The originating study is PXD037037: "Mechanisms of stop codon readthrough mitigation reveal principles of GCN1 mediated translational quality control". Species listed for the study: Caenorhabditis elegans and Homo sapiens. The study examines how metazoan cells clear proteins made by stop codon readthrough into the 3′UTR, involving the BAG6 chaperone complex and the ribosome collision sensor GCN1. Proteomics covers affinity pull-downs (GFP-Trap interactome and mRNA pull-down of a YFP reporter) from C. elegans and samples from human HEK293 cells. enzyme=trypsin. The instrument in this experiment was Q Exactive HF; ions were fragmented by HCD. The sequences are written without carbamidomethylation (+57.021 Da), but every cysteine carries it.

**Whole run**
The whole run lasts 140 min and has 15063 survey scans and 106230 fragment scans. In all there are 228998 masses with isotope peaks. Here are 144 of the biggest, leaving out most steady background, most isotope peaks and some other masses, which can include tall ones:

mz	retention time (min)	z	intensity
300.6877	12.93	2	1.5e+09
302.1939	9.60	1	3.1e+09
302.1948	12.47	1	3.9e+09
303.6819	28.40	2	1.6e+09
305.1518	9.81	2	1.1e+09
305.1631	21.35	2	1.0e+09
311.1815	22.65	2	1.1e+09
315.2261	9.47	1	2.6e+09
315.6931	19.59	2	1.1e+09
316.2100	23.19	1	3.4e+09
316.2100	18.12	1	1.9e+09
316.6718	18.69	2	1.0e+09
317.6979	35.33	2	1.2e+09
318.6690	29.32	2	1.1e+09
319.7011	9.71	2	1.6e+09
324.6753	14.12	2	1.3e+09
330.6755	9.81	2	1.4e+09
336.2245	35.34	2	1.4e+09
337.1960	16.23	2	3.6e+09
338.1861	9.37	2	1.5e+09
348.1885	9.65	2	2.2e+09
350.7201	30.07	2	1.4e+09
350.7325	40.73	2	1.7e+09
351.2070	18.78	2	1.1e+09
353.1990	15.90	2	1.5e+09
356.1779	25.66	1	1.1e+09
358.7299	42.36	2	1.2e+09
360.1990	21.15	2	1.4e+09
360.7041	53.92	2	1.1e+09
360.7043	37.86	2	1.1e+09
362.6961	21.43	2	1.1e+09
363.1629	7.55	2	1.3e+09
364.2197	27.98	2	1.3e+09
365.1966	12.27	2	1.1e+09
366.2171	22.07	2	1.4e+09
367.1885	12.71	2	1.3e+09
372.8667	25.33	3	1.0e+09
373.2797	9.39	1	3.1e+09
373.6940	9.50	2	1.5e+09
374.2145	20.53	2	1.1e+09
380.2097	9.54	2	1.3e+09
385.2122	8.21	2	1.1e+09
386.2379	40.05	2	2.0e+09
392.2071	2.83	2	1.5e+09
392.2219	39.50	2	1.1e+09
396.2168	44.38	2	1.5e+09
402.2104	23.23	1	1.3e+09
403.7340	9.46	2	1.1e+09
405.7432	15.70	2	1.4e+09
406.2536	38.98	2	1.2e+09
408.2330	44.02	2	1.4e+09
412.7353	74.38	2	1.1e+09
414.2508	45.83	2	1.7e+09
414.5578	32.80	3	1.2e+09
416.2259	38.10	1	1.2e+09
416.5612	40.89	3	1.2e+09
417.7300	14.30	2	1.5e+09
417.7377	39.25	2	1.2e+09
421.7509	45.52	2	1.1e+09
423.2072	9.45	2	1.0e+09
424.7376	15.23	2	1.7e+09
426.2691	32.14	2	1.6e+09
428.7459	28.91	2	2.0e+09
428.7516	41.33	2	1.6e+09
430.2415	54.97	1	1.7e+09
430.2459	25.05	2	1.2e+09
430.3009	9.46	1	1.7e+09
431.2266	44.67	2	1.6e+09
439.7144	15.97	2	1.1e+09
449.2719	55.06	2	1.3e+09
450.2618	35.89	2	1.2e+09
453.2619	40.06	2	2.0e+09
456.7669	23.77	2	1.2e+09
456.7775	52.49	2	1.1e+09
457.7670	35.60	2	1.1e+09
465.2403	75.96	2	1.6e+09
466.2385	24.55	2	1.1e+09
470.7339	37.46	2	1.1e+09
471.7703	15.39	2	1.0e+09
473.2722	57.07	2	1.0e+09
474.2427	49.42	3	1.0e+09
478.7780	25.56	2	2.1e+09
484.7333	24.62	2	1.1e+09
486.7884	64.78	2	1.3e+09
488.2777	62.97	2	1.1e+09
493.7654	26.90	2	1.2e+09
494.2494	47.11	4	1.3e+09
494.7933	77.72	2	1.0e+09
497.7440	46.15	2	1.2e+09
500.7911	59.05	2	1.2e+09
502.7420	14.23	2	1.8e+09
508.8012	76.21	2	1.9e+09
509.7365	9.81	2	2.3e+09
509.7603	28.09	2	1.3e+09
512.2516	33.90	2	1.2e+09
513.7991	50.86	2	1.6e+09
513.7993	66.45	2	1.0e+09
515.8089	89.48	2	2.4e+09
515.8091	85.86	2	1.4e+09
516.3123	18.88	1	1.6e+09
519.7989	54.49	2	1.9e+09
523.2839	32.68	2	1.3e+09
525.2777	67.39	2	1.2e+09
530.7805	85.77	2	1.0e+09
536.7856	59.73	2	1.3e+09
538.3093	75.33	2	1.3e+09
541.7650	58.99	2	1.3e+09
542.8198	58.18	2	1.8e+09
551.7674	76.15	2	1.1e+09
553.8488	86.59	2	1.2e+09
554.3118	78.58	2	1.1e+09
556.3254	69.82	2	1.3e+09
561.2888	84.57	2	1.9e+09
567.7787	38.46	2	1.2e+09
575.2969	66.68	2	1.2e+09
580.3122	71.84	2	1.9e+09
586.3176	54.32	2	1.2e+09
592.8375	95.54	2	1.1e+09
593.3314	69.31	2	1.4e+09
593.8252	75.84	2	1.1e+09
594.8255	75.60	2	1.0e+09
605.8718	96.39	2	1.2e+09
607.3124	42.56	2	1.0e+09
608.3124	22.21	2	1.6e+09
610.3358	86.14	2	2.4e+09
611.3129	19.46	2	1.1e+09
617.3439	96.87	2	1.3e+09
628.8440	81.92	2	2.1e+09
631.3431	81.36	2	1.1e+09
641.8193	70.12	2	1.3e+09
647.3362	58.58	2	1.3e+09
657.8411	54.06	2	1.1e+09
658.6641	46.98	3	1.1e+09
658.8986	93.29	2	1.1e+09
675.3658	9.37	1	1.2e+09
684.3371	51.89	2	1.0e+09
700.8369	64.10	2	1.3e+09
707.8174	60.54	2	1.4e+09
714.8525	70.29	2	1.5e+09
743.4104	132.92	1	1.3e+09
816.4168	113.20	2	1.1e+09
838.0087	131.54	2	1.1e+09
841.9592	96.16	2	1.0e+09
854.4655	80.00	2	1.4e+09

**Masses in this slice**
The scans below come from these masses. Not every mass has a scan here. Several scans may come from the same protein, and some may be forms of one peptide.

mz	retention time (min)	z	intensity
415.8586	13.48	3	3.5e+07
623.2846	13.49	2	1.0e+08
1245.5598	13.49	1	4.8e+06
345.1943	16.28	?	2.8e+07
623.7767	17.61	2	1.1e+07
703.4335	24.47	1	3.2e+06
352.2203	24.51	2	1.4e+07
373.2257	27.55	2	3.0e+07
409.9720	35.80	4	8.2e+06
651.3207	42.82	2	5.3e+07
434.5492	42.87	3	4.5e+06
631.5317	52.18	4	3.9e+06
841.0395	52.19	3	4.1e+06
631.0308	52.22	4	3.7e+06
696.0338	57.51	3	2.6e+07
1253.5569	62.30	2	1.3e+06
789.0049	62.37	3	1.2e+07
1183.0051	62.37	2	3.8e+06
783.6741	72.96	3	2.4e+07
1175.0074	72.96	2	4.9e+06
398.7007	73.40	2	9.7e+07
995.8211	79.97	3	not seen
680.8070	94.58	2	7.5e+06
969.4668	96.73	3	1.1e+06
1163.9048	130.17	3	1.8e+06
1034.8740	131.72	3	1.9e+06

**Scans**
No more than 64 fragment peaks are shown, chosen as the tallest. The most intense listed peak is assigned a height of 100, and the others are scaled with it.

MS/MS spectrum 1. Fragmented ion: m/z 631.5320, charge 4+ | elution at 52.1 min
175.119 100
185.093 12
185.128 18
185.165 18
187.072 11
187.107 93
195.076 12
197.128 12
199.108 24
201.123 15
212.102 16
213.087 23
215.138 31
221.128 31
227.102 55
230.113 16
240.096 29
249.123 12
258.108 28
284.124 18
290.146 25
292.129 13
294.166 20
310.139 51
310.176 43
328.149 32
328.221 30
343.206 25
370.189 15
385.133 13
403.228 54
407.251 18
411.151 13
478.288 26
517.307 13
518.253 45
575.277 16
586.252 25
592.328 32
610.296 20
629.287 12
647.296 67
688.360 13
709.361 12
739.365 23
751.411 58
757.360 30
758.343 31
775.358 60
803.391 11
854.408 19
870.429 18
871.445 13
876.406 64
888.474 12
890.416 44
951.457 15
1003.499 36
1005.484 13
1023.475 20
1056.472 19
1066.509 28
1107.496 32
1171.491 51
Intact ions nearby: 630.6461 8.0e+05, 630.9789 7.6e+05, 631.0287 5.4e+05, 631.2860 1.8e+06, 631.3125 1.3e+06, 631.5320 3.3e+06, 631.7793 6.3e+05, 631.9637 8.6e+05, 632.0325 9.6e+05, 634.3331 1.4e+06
Peak assignments: y1 +R at 175.119 | y2 +D at 290.146 | y3 +I at 403.228 | y4 +D at 518.253 | y5 +E at 647.296 | y6 +Q at 775.358 | y7 +T at 876.406 | y8 +F at 1023.475 | b2 +RH at 294.166 | b3 +L at 407.251 | b4 +A at 478.288 | b5 +N at 592.328 | b6 +M[+15.9949] at 739.365 | b6^2+ at 370.189 | b9 +MGE at 1056.472 | b10 +D at 1171.491 | b10^2+ at 586.252 | y5-H2O at 629.287 | y9-NH3 at 1107.496 | internal DP-CO at 185.093 | internal LA at 185.128 | internal GE at 187.072 | internal PE-CO at 199.108 | internal TQ-H2O at 212.102 | internal DP at 213.087 | internal TF-CO at 221.128 | internal PE at 227.102 | internal TQ at 230.113 | internal QE-H2O at 240.096 | internal TF at 249.123 | internal QE at 258.108 | internal PET-H2O at 310.139 | internal PET at 328.149
Possible peptides:
1) RHLANM[+15.9949]MGEDPETFTQEDIDR via the M+2 peak 95%

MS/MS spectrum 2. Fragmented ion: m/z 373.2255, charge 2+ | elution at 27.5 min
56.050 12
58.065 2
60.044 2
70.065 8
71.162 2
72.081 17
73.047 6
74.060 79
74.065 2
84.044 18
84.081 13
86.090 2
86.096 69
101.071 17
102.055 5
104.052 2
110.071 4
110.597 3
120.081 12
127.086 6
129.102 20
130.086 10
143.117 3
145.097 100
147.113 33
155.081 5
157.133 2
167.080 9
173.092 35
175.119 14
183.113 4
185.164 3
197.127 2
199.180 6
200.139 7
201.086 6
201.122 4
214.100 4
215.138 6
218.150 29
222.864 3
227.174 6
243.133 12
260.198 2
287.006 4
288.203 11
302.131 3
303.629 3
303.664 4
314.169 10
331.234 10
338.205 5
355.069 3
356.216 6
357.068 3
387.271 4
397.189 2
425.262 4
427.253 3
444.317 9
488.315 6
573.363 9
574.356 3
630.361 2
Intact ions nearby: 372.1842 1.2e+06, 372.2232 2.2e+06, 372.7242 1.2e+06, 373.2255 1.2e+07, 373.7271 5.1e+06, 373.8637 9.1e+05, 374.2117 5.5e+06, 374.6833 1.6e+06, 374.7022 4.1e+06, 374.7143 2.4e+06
Peak assignments: y1 +K at 147.113 | y2 +A at 218.150 | y3 +L at 331.234 | y4 +L at 444.317 | y5 +E at 573.363 | b2 +TA at 173.092 | b3 +E at 302.131 | y1-H2O at 129.102 | y1-NH3 at 130.086 | y2-H2O at 200.139 | y2-NH3 at 201.122 | b2-H2O at 155.081 | a1 at 74.060 | a2 at 145.097 | internal LL-CO at 199.180 | internal AE at 201.086 | internal EL-CO at 215.138 | internal LL at 227.174 | internal EL at 243.133 | internal AEL at 314.169 | internal ELL-H2O at 338.205 | internal ELL at 356.216 | internal AELL at 427.253 | E-H2O immonium at 84.044 | K-NH3 immonium at 84.081 | L/I immonium at 86.096 | E immonium at 102.055
Possible peptides:
1) TAELLAK 99%

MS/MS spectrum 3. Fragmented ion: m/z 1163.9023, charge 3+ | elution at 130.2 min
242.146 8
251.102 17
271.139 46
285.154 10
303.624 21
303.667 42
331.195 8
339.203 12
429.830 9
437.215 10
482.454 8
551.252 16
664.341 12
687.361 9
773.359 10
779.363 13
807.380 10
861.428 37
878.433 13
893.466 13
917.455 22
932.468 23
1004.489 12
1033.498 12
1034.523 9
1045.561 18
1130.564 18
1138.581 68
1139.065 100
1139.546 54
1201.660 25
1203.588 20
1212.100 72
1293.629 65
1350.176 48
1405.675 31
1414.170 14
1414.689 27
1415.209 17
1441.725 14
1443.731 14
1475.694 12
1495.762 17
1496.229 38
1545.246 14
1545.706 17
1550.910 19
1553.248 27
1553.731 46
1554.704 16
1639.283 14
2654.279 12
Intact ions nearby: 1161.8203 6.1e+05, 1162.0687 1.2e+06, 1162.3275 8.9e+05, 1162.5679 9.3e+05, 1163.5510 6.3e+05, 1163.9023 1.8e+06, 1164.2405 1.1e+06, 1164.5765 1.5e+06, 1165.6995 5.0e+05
Peak assignments: y7 at 917.455 | y13^2+ at 861.428 | y16^2+ +TQD at 1033.498 | y18^2+ +PI at 1138.581 | y19^2+ +F at 1212.100 | y20^2+ +Y at 1293.629 | y21^2+ +L at 1350.176 | y22^2+ +Q[+0.9840] at 1414.689 | y23^2+ +Y at 1496.229 | y24^2+ +D at 1553.731 | b3 +VNG at 271.139 | y19-NH3^2+ at 1203.588 | y22-H2O^2+ at 1405.675 | y24-NH3^2+ at 1545.246 | b19-H2O^2+ at 1139.065 | b19-NH3^2+ at 1139.546 | internal NGI at 285.154
Possible peptides:
1) VNGIDYQ[+0.9840]LYFPITQDREQLMFPFHFVDR 90%

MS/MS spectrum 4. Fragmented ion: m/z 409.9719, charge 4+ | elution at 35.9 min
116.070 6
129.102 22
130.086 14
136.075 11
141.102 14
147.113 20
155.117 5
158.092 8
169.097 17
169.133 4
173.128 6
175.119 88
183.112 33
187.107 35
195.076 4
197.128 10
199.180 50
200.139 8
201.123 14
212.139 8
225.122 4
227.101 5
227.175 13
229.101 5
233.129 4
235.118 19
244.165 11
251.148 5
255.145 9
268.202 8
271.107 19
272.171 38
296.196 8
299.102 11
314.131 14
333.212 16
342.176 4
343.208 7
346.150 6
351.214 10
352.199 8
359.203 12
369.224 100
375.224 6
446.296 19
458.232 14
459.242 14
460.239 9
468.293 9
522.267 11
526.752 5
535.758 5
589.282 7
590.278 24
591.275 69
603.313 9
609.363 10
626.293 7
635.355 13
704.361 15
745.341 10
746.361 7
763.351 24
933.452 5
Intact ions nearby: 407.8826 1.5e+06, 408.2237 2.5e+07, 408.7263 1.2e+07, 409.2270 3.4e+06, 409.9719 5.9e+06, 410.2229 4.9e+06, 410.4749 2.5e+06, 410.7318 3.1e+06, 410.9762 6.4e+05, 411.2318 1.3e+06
Peak assignments: y1 +R at 175.119 | y2 +P at 272.171 | y3 +P at 369.224 | y4 +V at 468.293 | b2 +HP at 235.118 | b5 +EVY at 626.293 | b6 +H at 763.351 | b9^2+ +HLG at 535.758 | y1-NH3 at 158.092 | y2-NH3 at 255.145 | y3-H2O at 351.214 | y3-NH3 at 352.199 | b3-H2O at 346.150 | b6-H2O at 745.341 | b9-H2O^2+ at 526.752 | internal VVP at 296.196 | Y immonium at 136.075
Possible peptides:
1) HPEVYHHLGVVPPR 99%

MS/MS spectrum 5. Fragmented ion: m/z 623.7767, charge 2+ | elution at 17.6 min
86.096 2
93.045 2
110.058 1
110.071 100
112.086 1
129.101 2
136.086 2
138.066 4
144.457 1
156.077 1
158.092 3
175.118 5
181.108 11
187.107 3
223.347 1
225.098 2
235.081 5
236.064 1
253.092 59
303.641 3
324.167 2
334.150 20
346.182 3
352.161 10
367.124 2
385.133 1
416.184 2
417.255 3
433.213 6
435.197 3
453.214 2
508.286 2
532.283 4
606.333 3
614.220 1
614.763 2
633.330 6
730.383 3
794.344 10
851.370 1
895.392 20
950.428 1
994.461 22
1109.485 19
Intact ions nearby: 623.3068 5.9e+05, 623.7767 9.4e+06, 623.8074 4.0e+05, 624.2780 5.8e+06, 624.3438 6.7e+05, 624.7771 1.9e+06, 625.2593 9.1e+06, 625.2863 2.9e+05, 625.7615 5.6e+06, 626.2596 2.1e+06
Peak assignments: none
Possible peptides: no confident match

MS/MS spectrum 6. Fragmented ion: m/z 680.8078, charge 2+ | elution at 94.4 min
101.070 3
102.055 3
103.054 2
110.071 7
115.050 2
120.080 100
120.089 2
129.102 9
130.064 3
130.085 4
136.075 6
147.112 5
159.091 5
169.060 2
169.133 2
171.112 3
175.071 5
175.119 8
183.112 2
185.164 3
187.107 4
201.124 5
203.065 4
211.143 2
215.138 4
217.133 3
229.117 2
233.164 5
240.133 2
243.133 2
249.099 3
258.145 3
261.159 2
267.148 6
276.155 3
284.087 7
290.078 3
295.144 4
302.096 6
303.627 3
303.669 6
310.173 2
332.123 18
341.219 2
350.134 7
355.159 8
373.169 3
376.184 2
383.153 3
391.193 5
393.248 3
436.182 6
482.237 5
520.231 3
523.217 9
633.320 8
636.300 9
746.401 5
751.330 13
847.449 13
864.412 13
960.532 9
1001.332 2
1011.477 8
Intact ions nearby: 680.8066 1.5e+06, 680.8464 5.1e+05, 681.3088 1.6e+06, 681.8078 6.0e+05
Peak assignments: y1 +K at 147.112 | y2 +E at 276.155 | y3 +C at 436.182 | y4 +S at 523.217 | y5 +L at 636.300 | y6 +D at 751.330 | y7 +L at 864.412 | y8 +F at 1011.477 | b2 +DS at 203.065 | b3 +F at 350.134 | y1-H2O at 129.102 | y1-NH3 at 130.085 | y2-H2O at 258.145 | b3-H2O at 332.123 | a2 at 175.071 | internal LS-H2O at 183.112 | internal LS at 201.124 | internal LD at 229.117 | internal FL-CO at 233.164 | internal FL at 261.159 | internal FF-CO at 267.148 | internal CE at 290.078 | internal FF at 295.144 | internal FLD at 376.184 | E immonium at 102.055 | F immonium at 120.080
Possible peptides:
1) DSFFLDLSCEK 99%

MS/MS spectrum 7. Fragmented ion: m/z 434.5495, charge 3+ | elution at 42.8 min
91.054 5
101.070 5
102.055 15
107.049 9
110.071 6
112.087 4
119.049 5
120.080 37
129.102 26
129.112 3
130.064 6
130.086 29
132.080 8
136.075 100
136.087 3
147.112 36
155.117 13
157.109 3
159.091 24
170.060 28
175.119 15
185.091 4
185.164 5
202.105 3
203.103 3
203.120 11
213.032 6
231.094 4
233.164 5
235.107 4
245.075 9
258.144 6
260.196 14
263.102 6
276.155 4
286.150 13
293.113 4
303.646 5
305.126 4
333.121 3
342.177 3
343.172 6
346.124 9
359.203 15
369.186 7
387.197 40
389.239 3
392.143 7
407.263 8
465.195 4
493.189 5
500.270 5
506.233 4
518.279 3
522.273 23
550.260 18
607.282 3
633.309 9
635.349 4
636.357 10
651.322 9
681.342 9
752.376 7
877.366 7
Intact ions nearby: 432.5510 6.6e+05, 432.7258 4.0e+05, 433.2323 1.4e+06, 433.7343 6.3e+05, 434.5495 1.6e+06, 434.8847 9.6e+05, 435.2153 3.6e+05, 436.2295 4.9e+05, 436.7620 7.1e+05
Peak assignments: y1 +K at 147.112 | y2 +I at 260.196 | y3 +F at 407.263 | y6 +TED at 752.376 | b2 +RE at 286.150 | b3 +T at 387.197 | b4 +Y at 550.260 | y1-H2O at 129.102 | y1-NH3 at 130.086 | b3-H2O at 369.186 | b7-H2O at 877.366 | a1 at 129.112 | a3 at 359.203 | p^2+ at 651.322 | internal ET-CO at 203.103 | internal ET at 231.094 | internal DF-CO at 235.107 | internal ED at 245.075 | internal DF at 263.102 | internal TED at 346.124 | internal EDF at 392.143 | internal TEDF at 493.189 | E immonium at 102.055 | R-NH3 immonium at 112.087 | F immonium at 120.080 | Y immonium at 136.075
Possible peptides:
1) RETYTEDFIK 99%

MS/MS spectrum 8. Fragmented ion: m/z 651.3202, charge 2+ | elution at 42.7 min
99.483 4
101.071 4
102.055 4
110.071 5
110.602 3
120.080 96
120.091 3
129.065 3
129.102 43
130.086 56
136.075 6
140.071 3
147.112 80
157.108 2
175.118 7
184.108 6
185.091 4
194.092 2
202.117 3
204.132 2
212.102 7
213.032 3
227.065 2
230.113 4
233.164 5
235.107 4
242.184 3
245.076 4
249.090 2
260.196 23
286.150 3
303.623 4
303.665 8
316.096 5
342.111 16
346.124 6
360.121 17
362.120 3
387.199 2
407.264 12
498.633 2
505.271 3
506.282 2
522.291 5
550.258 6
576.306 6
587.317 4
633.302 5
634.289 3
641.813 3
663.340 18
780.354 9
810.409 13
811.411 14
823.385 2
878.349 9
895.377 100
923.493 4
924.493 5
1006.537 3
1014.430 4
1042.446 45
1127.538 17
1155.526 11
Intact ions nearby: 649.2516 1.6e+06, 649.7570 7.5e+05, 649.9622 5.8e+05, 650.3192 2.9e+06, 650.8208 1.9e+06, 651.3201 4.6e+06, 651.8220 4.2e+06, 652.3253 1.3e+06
Same neutral mass as scan 7, in a different charge state and at about the same time. Shared peaks include that scan's b2, b3, b4, y1, y2 and y3.
Peak assignments: y1 +K at 147.112 | y2 +I at 260.196 | y3 +F at 407.264 | y4 +D at 522.291 | b2 +RE at 286.150 | b3 +T at 387.199 | b4 +Y at 550.258 | b6 +TE at 780.354 | b7 +D at 895.377 | b8 +F at 1042.446 | b9 +I at 1155.526 | y1-H2O at 129.102 | y1-NH3 at 130.086 | y2-H2O at 242.184 | b5-H2O at 633.302 | b7-NH3 at 878.349 | a9 at 1127.538 | internal ED-H2O at 227.065 | internal ED at 245.076 | internal TED at 346.124 | E immonium at 102.055 | F immonium at 120.080 | Y immonium at 136.075
Possible peptides:
1) RETYTEDFIK 99%

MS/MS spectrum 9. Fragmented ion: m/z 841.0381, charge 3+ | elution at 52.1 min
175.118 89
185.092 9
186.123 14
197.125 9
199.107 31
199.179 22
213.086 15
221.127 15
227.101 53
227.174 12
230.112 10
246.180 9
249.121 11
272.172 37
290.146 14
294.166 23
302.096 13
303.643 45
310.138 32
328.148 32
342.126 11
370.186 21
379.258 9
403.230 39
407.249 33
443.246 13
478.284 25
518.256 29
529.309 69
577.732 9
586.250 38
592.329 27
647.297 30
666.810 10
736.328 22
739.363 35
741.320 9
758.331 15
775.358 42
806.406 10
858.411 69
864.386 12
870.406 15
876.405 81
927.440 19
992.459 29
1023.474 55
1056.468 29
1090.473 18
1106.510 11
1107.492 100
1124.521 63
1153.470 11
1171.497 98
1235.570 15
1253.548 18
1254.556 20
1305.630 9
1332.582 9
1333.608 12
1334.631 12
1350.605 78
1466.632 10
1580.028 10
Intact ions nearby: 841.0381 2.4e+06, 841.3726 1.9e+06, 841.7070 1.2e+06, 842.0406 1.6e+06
Peak assignments: y1 +R at 175.118 | y2 +D at 290.146 | y3 +I at 403.230 | y4 +D at 518.256 | y5 +E at 647.297 | y6 +Q at 775.358 | y7 +T at 876.405 | y8 +F at 1023.474 | y9 +T at 1124.521 | y10 +E at 1253.548 | y11 +P at 1350.605 | b2 +RH at 294.166 | b3 +L at 407.249 | b4 +A at 478.284 | b5 +N at 592.329 | b6 +M[+15.9949] at 739.363 | b6^2+ at 370.186 | b7 +M at 870.406 | b9 +GE at 1056.468 | b10 +D at 1171.497 | b10^2+ at 586.250 | y6-NH3 at 758.331 | y9-H2O at 1106.510 | y9-NH3 at 1107.492 | y11-H2O^2+ at 666.810 | b7-CH4SO at 806.406 | b10-H2O at 1153.470 | b10-NH3^2+ at 577.732 | a3 at 379.258 | internal DP-CO at 185.092 | internal PE-CO at 199.107 | internal DP at 213.086 | internal TF-CO at 221.127 | internal PE at 227.101 | internal TQ at 230.112 | internal TF at 249.121 | internal GED at 302.096 | internal PET-H2O at 310.138 | internal PET at 328.148 | internal EDP at 342.126 | y10 iso1 at 1254.556
Possible peptides:
1) RHLANM[+15.9949]MGEDPETFTQEDIDR 99%

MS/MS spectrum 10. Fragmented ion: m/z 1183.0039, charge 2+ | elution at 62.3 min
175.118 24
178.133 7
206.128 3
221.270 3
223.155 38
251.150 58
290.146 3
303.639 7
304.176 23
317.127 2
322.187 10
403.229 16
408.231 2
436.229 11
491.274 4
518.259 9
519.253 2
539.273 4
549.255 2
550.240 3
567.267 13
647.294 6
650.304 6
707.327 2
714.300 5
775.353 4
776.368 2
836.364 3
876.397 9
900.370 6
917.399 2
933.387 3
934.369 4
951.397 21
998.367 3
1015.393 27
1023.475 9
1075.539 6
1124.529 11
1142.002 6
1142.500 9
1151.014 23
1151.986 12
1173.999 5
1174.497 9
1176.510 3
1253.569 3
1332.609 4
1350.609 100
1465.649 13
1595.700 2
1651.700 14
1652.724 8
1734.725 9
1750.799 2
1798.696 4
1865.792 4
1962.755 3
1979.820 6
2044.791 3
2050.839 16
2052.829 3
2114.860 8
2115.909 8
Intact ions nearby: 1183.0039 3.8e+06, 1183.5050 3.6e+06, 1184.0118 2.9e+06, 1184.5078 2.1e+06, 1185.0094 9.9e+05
Compared with scan 9, this peptide measures about 156.10 Da lighter. Shared peaks include scan 9's y4, y5, y6, y7, y8, y9, y10 and y11. Shifted by that mass: scan 9's b3 to 251.150 (b2 here), b4 to 322.187 (b3 here), b5 to 436.229 (b4 here), b7 to 714.300 (b6 here), b9 to 900.370 (b8 here).
Peak assignments: y1 +R at 175.118 | y2 +D at 290.146 | y3 +I at 403.229 | y4 +D at 518.259 | y5 +E at 647.294 | y6 +Q at 775.353 | y7 +T at 876.397 | y8 +F at 1023.475 | y9 +T at 1124.529 | y10 +E at 1253.569 | y11 +P at 1350.609 | y12 +D at 1465.649 | y14 +GE at 1651.700 | y18 at 2114.860 | b2 +HL at 251.150 | b3 +A at 322.187 | b4 +N at 436.229 | b5 +M at 567.267 | b6 +M[+15.9949] at 714.300 | b8 +GE at 900.370 | b9 +D at 1015.393 | b17 at 1962.755 | y11-H2O at 1332.609 | y16-CH4SO at 1865.792 | y17-CH4SO at 1979.820 | b3-H2O at 304.176 | b5-H2O at 549.255 | b5-NH3 at 550.240 | b6-CH4SO at 650.304 | b7-CH4SO at 707.327 | b8-CH4SO at 836.364 | b9-CH4SO at 951.397 | b9-NH3 at 998.367 | a2 at 223.155 | a4 at 408.231 | a5 at 539.273 | p-H2O^2+ at 1173.999 | p-NH3^2+ at 1174.497 | internal ANM at 317.127
Possible peptides:
1) HLANMM[+15.9949]GEDPETFTQEDIDR 99%

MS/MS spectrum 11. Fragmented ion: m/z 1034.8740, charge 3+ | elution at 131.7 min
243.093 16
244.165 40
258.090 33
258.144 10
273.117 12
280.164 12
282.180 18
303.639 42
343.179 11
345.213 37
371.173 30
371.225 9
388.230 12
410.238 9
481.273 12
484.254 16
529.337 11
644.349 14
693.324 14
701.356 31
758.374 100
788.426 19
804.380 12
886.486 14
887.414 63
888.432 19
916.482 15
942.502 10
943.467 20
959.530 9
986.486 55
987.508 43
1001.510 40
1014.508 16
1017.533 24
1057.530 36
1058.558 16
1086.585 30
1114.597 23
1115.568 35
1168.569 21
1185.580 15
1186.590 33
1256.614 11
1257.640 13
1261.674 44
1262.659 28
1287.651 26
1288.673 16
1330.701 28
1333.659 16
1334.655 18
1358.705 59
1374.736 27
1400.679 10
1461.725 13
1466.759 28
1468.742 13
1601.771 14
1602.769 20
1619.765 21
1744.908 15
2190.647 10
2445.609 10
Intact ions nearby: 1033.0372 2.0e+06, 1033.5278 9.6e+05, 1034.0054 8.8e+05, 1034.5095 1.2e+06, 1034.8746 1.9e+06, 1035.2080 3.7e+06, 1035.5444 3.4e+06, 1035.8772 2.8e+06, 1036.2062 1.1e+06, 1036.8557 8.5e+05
Peak assignments: y2 +PK at 244.165 | y3 +T at 345.213 | y5 +AI at 529.337 | y6 +D at 644.349 | y8 +EI at 886.486 | y9 +D at 1001.510 | y10 +I at 1114.597 | y11 +F at 1261.674 | y12 +I at 1374.736 | y15 +PCI at 1744.908 | y19^2+ at 1058.558 | b6 at 788.426 | b7 +Q at 916.482 | b8 +A at 987.508 | b9 +V at 1086.585 | b11 +SN at 1287.651 | b12 +A at 1358.705 | b17-NH3^2+ at 986.486 | a8 at 959.530 | a12 at 1330.701 | internal AVS at 258.144 | internal SNA at 273.117 | internal PCI at 371.173 | internal PCII at 484.254
Possible peptides:
1) LRELFEQAVSNAPCIIFIDEIDAITPK 99%

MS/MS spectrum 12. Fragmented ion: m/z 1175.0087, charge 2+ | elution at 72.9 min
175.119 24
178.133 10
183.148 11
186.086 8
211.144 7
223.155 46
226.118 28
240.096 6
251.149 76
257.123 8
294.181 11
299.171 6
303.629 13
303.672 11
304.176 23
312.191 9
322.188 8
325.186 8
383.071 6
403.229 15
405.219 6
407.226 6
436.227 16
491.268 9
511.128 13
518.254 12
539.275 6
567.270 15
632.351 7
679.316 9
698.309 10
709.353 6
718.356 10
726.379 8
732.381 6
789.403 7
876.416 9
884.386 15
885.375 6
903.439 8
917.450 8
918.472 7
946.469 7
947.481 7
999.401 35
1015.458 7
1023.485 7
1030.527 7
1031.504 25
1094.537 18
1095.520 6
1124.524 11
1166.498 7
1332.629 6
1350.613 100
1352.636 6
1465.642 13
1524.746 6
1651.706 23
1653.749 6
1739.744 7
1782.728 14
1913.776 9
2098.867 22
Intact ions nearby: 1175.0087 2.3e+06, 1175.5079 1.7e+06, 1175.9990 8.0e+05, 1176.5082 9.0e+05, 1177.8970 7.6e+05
Against scan 10, this peptide measures about 15.99 Da lighter. The peaks in common include that scan's y1, y3, y4, y8, y9, y11, y12 and y14. Moved by the same mass: scan 10's b6 to 698.309, b9 to 999.401, y18 to 2098.867.
Peak assignments: y1 +R at 175.119 | y3 +ID at 403.229 | y4 +D at 518.254 | y8 at 1023.485 | y9 +T at 1124.524 | y11 +PE at 1350.613 | y12 +D at 1465.642 | y14 +GE at 1651.706 | y15 +M at 1782.728 | y16 +M at 1913.776 | y18 +AN at 2098.867 | b2 +HL at 251.149 | b3 +A at 322.188 | b4 +N at 436.227 | b5 +M at 567.270 | b6 +M at 698.309 | b9 +GED at 999.401 | b3-H2O at 304.176 | a2 at 223.155 | a5 at 539.275 | p-NH3^2+ at 1166.498 | internal AN at 186.086 | internal LAN at 299.171
Possible peptides:
1) HLANMMGEDPETFTQEDIDR 99%

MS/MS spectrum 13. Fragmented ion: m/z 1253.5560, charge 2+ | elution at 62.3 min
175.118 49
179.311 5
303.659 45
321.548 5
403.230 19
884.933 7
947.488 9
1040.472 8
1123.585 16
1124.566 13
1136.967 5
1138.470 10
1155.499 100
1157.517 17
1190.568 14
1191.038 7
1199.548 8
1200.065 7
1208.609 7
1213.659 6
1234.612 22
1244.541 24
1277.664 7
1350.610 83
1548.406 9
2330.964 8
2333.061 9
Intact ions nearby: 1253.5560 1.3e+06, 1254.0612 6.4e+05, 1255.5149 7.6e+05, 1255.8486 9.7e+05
Peak assignments: y1 +R at 175.118 | y3 +ID at 403.230 | y11 at 1350.610 | b9 at 1040.472 | b10 +D at 1155.499 | b10-NH3 at 1138.470 | p-NH3^2+ at 1244.541
Possible peptides:
1) RHLANMMGEDPETFTQEDIDR via the M+1 peak 60%

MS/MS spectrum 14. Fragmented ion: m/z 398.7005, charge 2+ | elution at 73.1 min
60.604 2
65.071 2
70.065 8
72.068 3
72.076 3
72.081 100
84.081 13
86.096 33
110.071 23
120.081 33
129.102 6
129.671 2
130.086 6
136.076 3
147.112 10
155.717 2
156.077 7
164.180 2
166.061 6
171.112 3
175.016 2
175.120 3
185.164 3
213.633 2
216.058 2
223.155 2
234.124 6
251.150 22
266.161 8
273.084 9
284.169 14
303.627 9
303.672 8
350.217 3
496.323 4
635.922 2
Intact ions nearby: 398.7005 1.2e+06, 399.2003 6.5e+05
Peak assignments: none
Possible peptides: unassigned

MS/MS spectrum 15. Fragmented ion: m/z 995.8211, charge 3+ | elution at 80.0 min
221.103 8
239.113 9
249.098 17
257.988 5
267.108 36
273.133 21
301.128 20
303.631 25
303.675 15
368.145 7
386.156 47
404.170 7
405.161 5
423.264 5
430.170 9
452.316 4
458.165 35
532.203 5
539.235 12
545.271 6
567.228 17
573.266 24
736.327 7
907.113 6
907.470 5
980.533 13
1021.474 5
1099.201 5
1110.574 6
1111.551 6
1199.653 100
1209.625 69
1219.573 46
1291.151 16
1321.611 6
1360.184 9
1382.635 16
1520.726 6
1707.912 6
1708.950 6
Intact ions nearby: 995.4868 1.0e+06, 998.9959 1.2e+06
Peak assignments: y10 at 1199.653 | y19^2+ at 1110.574 | y21^2+ +PT at 1209.625 | y22^2+ +Y at 1291.151 | b2 +HE at 267.108 | b3 +H at 404.170 | b4 +Y at 567.228 | b2-H2O at 249.098 | b3-H2O at 386.156 | a2 at 239.113 | a4 at 539.235 | internal HY-CO at 273.133 | internal HY at 301.128 | internal EHY at 430.170
Possible peptides:
1) HEHYPTPSGWQPPRDPPPNLPYFVR via the M+1 peak 60%

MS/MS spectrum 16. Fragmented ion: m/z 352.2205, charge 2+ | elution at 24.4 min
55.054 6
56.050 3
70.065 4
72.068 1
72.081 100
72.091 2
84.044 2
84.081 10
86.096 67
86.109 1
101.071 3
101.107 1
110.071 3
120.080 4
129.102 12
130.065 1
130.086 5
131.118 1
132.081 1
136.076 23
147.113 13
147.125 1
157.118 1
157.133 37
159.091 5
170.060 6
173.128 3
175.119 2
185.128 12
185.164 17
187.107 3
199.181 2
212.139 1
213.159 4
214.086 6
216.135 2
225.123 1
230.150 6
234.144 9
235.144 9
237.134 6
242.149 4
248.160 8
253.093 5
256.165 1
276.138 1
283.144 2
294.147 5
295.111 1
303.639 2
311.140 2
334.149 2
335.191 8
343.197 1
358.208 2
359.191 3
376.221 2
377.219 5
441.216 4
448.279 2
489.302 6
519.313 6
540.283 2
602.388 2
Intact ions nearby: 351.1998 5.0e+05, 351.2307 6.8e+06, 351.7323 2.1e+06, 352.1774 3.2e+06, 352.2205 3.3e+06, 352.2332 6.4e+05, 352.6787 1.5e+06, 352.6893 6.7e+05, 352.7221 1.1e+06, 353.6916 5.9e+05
Peak assignments: y1 +K at 147.113 | y2 +S at 234.144 | y3 +T at 335.191 | y4 +I at 448.279 | y5 +A at 519.313 | b2 +AL at 185.128 | b3 +A at 256.165 | y1-H2O at 129.102 | y1-NH3 at 130.086 | y2-H2O at 216.135 | a2 at 157.133 | K-NH3 immonium at 84.081 | L/I immonium at 86.096 | K immonium at 101.107
Possible peptides:
1) ALAITSK 95%

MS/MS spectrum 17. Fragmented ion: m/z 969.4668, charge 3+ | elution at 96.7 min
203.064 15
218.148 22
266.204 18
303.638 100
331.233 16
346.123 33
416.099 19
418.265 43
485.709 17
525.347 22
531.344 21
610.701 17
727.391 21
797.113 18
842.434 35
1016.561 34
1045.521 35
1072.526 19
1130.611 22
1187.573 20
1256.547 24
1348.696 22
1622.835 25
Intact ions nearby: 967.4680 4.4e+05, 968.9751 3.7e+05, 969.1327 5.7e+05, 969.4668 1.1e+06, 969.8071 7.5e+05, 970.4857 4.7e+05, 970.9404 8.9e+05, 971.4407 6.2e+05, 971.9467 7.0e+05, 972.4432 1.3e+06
Peak assignments: y2 +AK at 218.148 | y3 +L at 331.233 | y4 +S at 418.265 | y5 +L at 531.344 | y9 at 1016.561 | b5 at 525.347 | b8 +DSD at 842.434 | b10 +TE at 1072.526 | internal DTE at 346.123
Possible peptides:
1) GRVVIDSDTEDSGSDENLDQELLSLAK via the M+1 peak 85%

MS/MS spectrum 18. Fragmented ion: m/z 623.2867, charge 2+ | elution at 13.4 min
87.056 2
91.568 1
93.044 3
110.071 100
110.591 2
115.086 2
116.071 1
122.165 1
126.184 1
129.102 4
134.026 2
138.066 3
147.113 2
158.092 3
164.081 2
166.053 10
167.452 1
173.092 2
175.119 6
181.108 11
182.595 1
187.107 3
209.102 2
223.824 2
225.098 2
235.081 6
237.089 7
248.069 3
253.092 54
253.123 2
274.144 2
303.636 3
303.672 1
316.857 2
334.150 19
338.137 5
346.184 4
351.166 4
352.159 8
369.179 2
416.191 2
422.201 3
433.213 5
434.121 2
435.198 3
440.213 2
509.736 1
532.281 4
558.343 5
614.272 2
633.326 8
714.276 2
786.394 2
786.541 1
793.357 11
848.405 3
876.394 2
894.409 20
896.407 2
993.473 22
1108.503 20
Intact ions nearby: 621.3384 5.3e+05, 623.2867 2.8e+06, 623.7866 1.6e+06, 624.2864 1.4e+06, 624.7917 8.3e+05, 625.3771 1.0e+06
Peak assignments: y1 +R at 175.119 | y4 +GGG at 346.184 | y5 +S at 433.213 | y6 +V at 532.281 | y7 +T at 633.326 | y8 +C at 793.357 | y9 +T at 894.409 | y10 +V at 993.473 | y11 +D at 1108.503 | b2 +HD at 253.092 | b3 +V at 352.159 | b6 +TCT at 714.276 | y1-NH3 at 158.092 | y5-NH3 at 416.191 | y9-H2O at 876.394 | b2-H2O at 235.081 | b3-H2O at 334.150 | b4-H2O at 435.198 | a2 at 225.098 | p-H2O^2+ at 614.272 | internal VS at 187.107 | H immonium at 110.071
Possible peptides:
1) HDVTCTVSGGGR 99%

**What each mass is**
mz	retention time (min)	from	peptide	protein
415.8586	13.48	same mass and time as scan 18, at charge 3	HDVTCTVSGGGR	MRPS9
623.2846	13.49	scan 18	HDVTCTVSGGGR	MRPS9
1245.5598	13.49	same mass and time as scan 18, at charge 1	HDVTCTVSGGGR	MRPS9
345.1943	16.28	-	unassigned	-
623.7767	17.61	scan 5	unassigned	-
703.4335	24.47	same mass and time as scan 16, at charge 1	ALAITSK	RTF1
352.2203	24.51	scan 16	ALAITSK	RTF1
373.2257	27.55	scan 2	TAELLAK	RTF1
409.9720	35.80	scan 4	HPEVYHHLGVVPPR	NVL
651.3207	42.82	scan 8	RETYTEDFIK	MRPS9
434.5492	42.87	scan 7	RETYTEDFIK	MRPS9
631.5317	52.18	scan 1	RHLANM[+15.9949]MGEDPETFTQEDIDR via the M+2 peak	MRPS9
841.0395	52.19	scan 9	RHLANM[+15.9949]MGEDPETFTQEDIDR	MRPS9
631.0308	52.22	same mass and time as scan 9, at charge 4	RHLANM[+15.9949]MGEDPETFTQEDIDR	MRPS9
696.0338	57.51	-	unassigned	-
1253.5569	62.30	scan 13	RHLANMMGEDPETFTQEDIDR via the M+1 peak (uncertain)	MRPS9, if the peptide is right
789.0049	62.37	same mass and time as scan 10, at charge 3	HLANMM[+15.9949]GEDPETFTQEDIDR	MRPS9
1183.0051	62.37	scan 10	HLANMM[+15.9949]GEDPETFTQEDIDR	MRPS9
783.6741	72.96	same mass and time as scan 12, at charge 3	HLANMMGEDPETFTQEDIDR	MRPS9
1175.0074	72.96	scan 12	HLANMMGEDPETFTQEDIDR	MRPS9
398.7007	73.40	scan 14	unassigned	-
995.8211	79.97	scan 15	HEHYPTPSGWQPPRDPPPNLPYFVR via the M+1 peak (uncertain)	MRPL49, if the peptide is right
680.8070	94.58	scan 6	DSFFLDLSCEK	NVL
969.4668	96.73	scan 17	GRVVIDSDTEDSGSDENLDQELLSLAK via the M+1 peak	RTF1
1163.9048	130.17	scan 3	VNGIDYQ[+0.9840]LYFPITQDREQLMFPFHFVDR	MRPS9
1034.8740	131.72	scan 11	LRELFEQAVSNAPCIIFIDEIDAITPK	NVL

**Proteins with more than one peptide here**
- Scans 1, 3, 7, 8, 9, 10, 12 and 18: 5 peptides of Small ribosomal subunit protein uS9m (MRPS9, P82933, Homo sapiens). These scans cover residues 66-75, 86-106, 295-322 and 326-337 of its 396 residues. Scan 13 may belong here too.
- Scans 2, 16 and 17: 3 peptides of RNA polymerase-associated protein RTF1 homolog (RTF1, Q92541, Homo sapiens). These scans cover residues 47-73, 296-302 and 679-685 of its 710 residues.
- Scans 4, 6 and 11: 3 peptides of Nuclear valosin-containing protein-like (NVL, O15381, Homo sapiens). These scans cover residues 184-194, 286-299 and 346-372 of its 856 residues.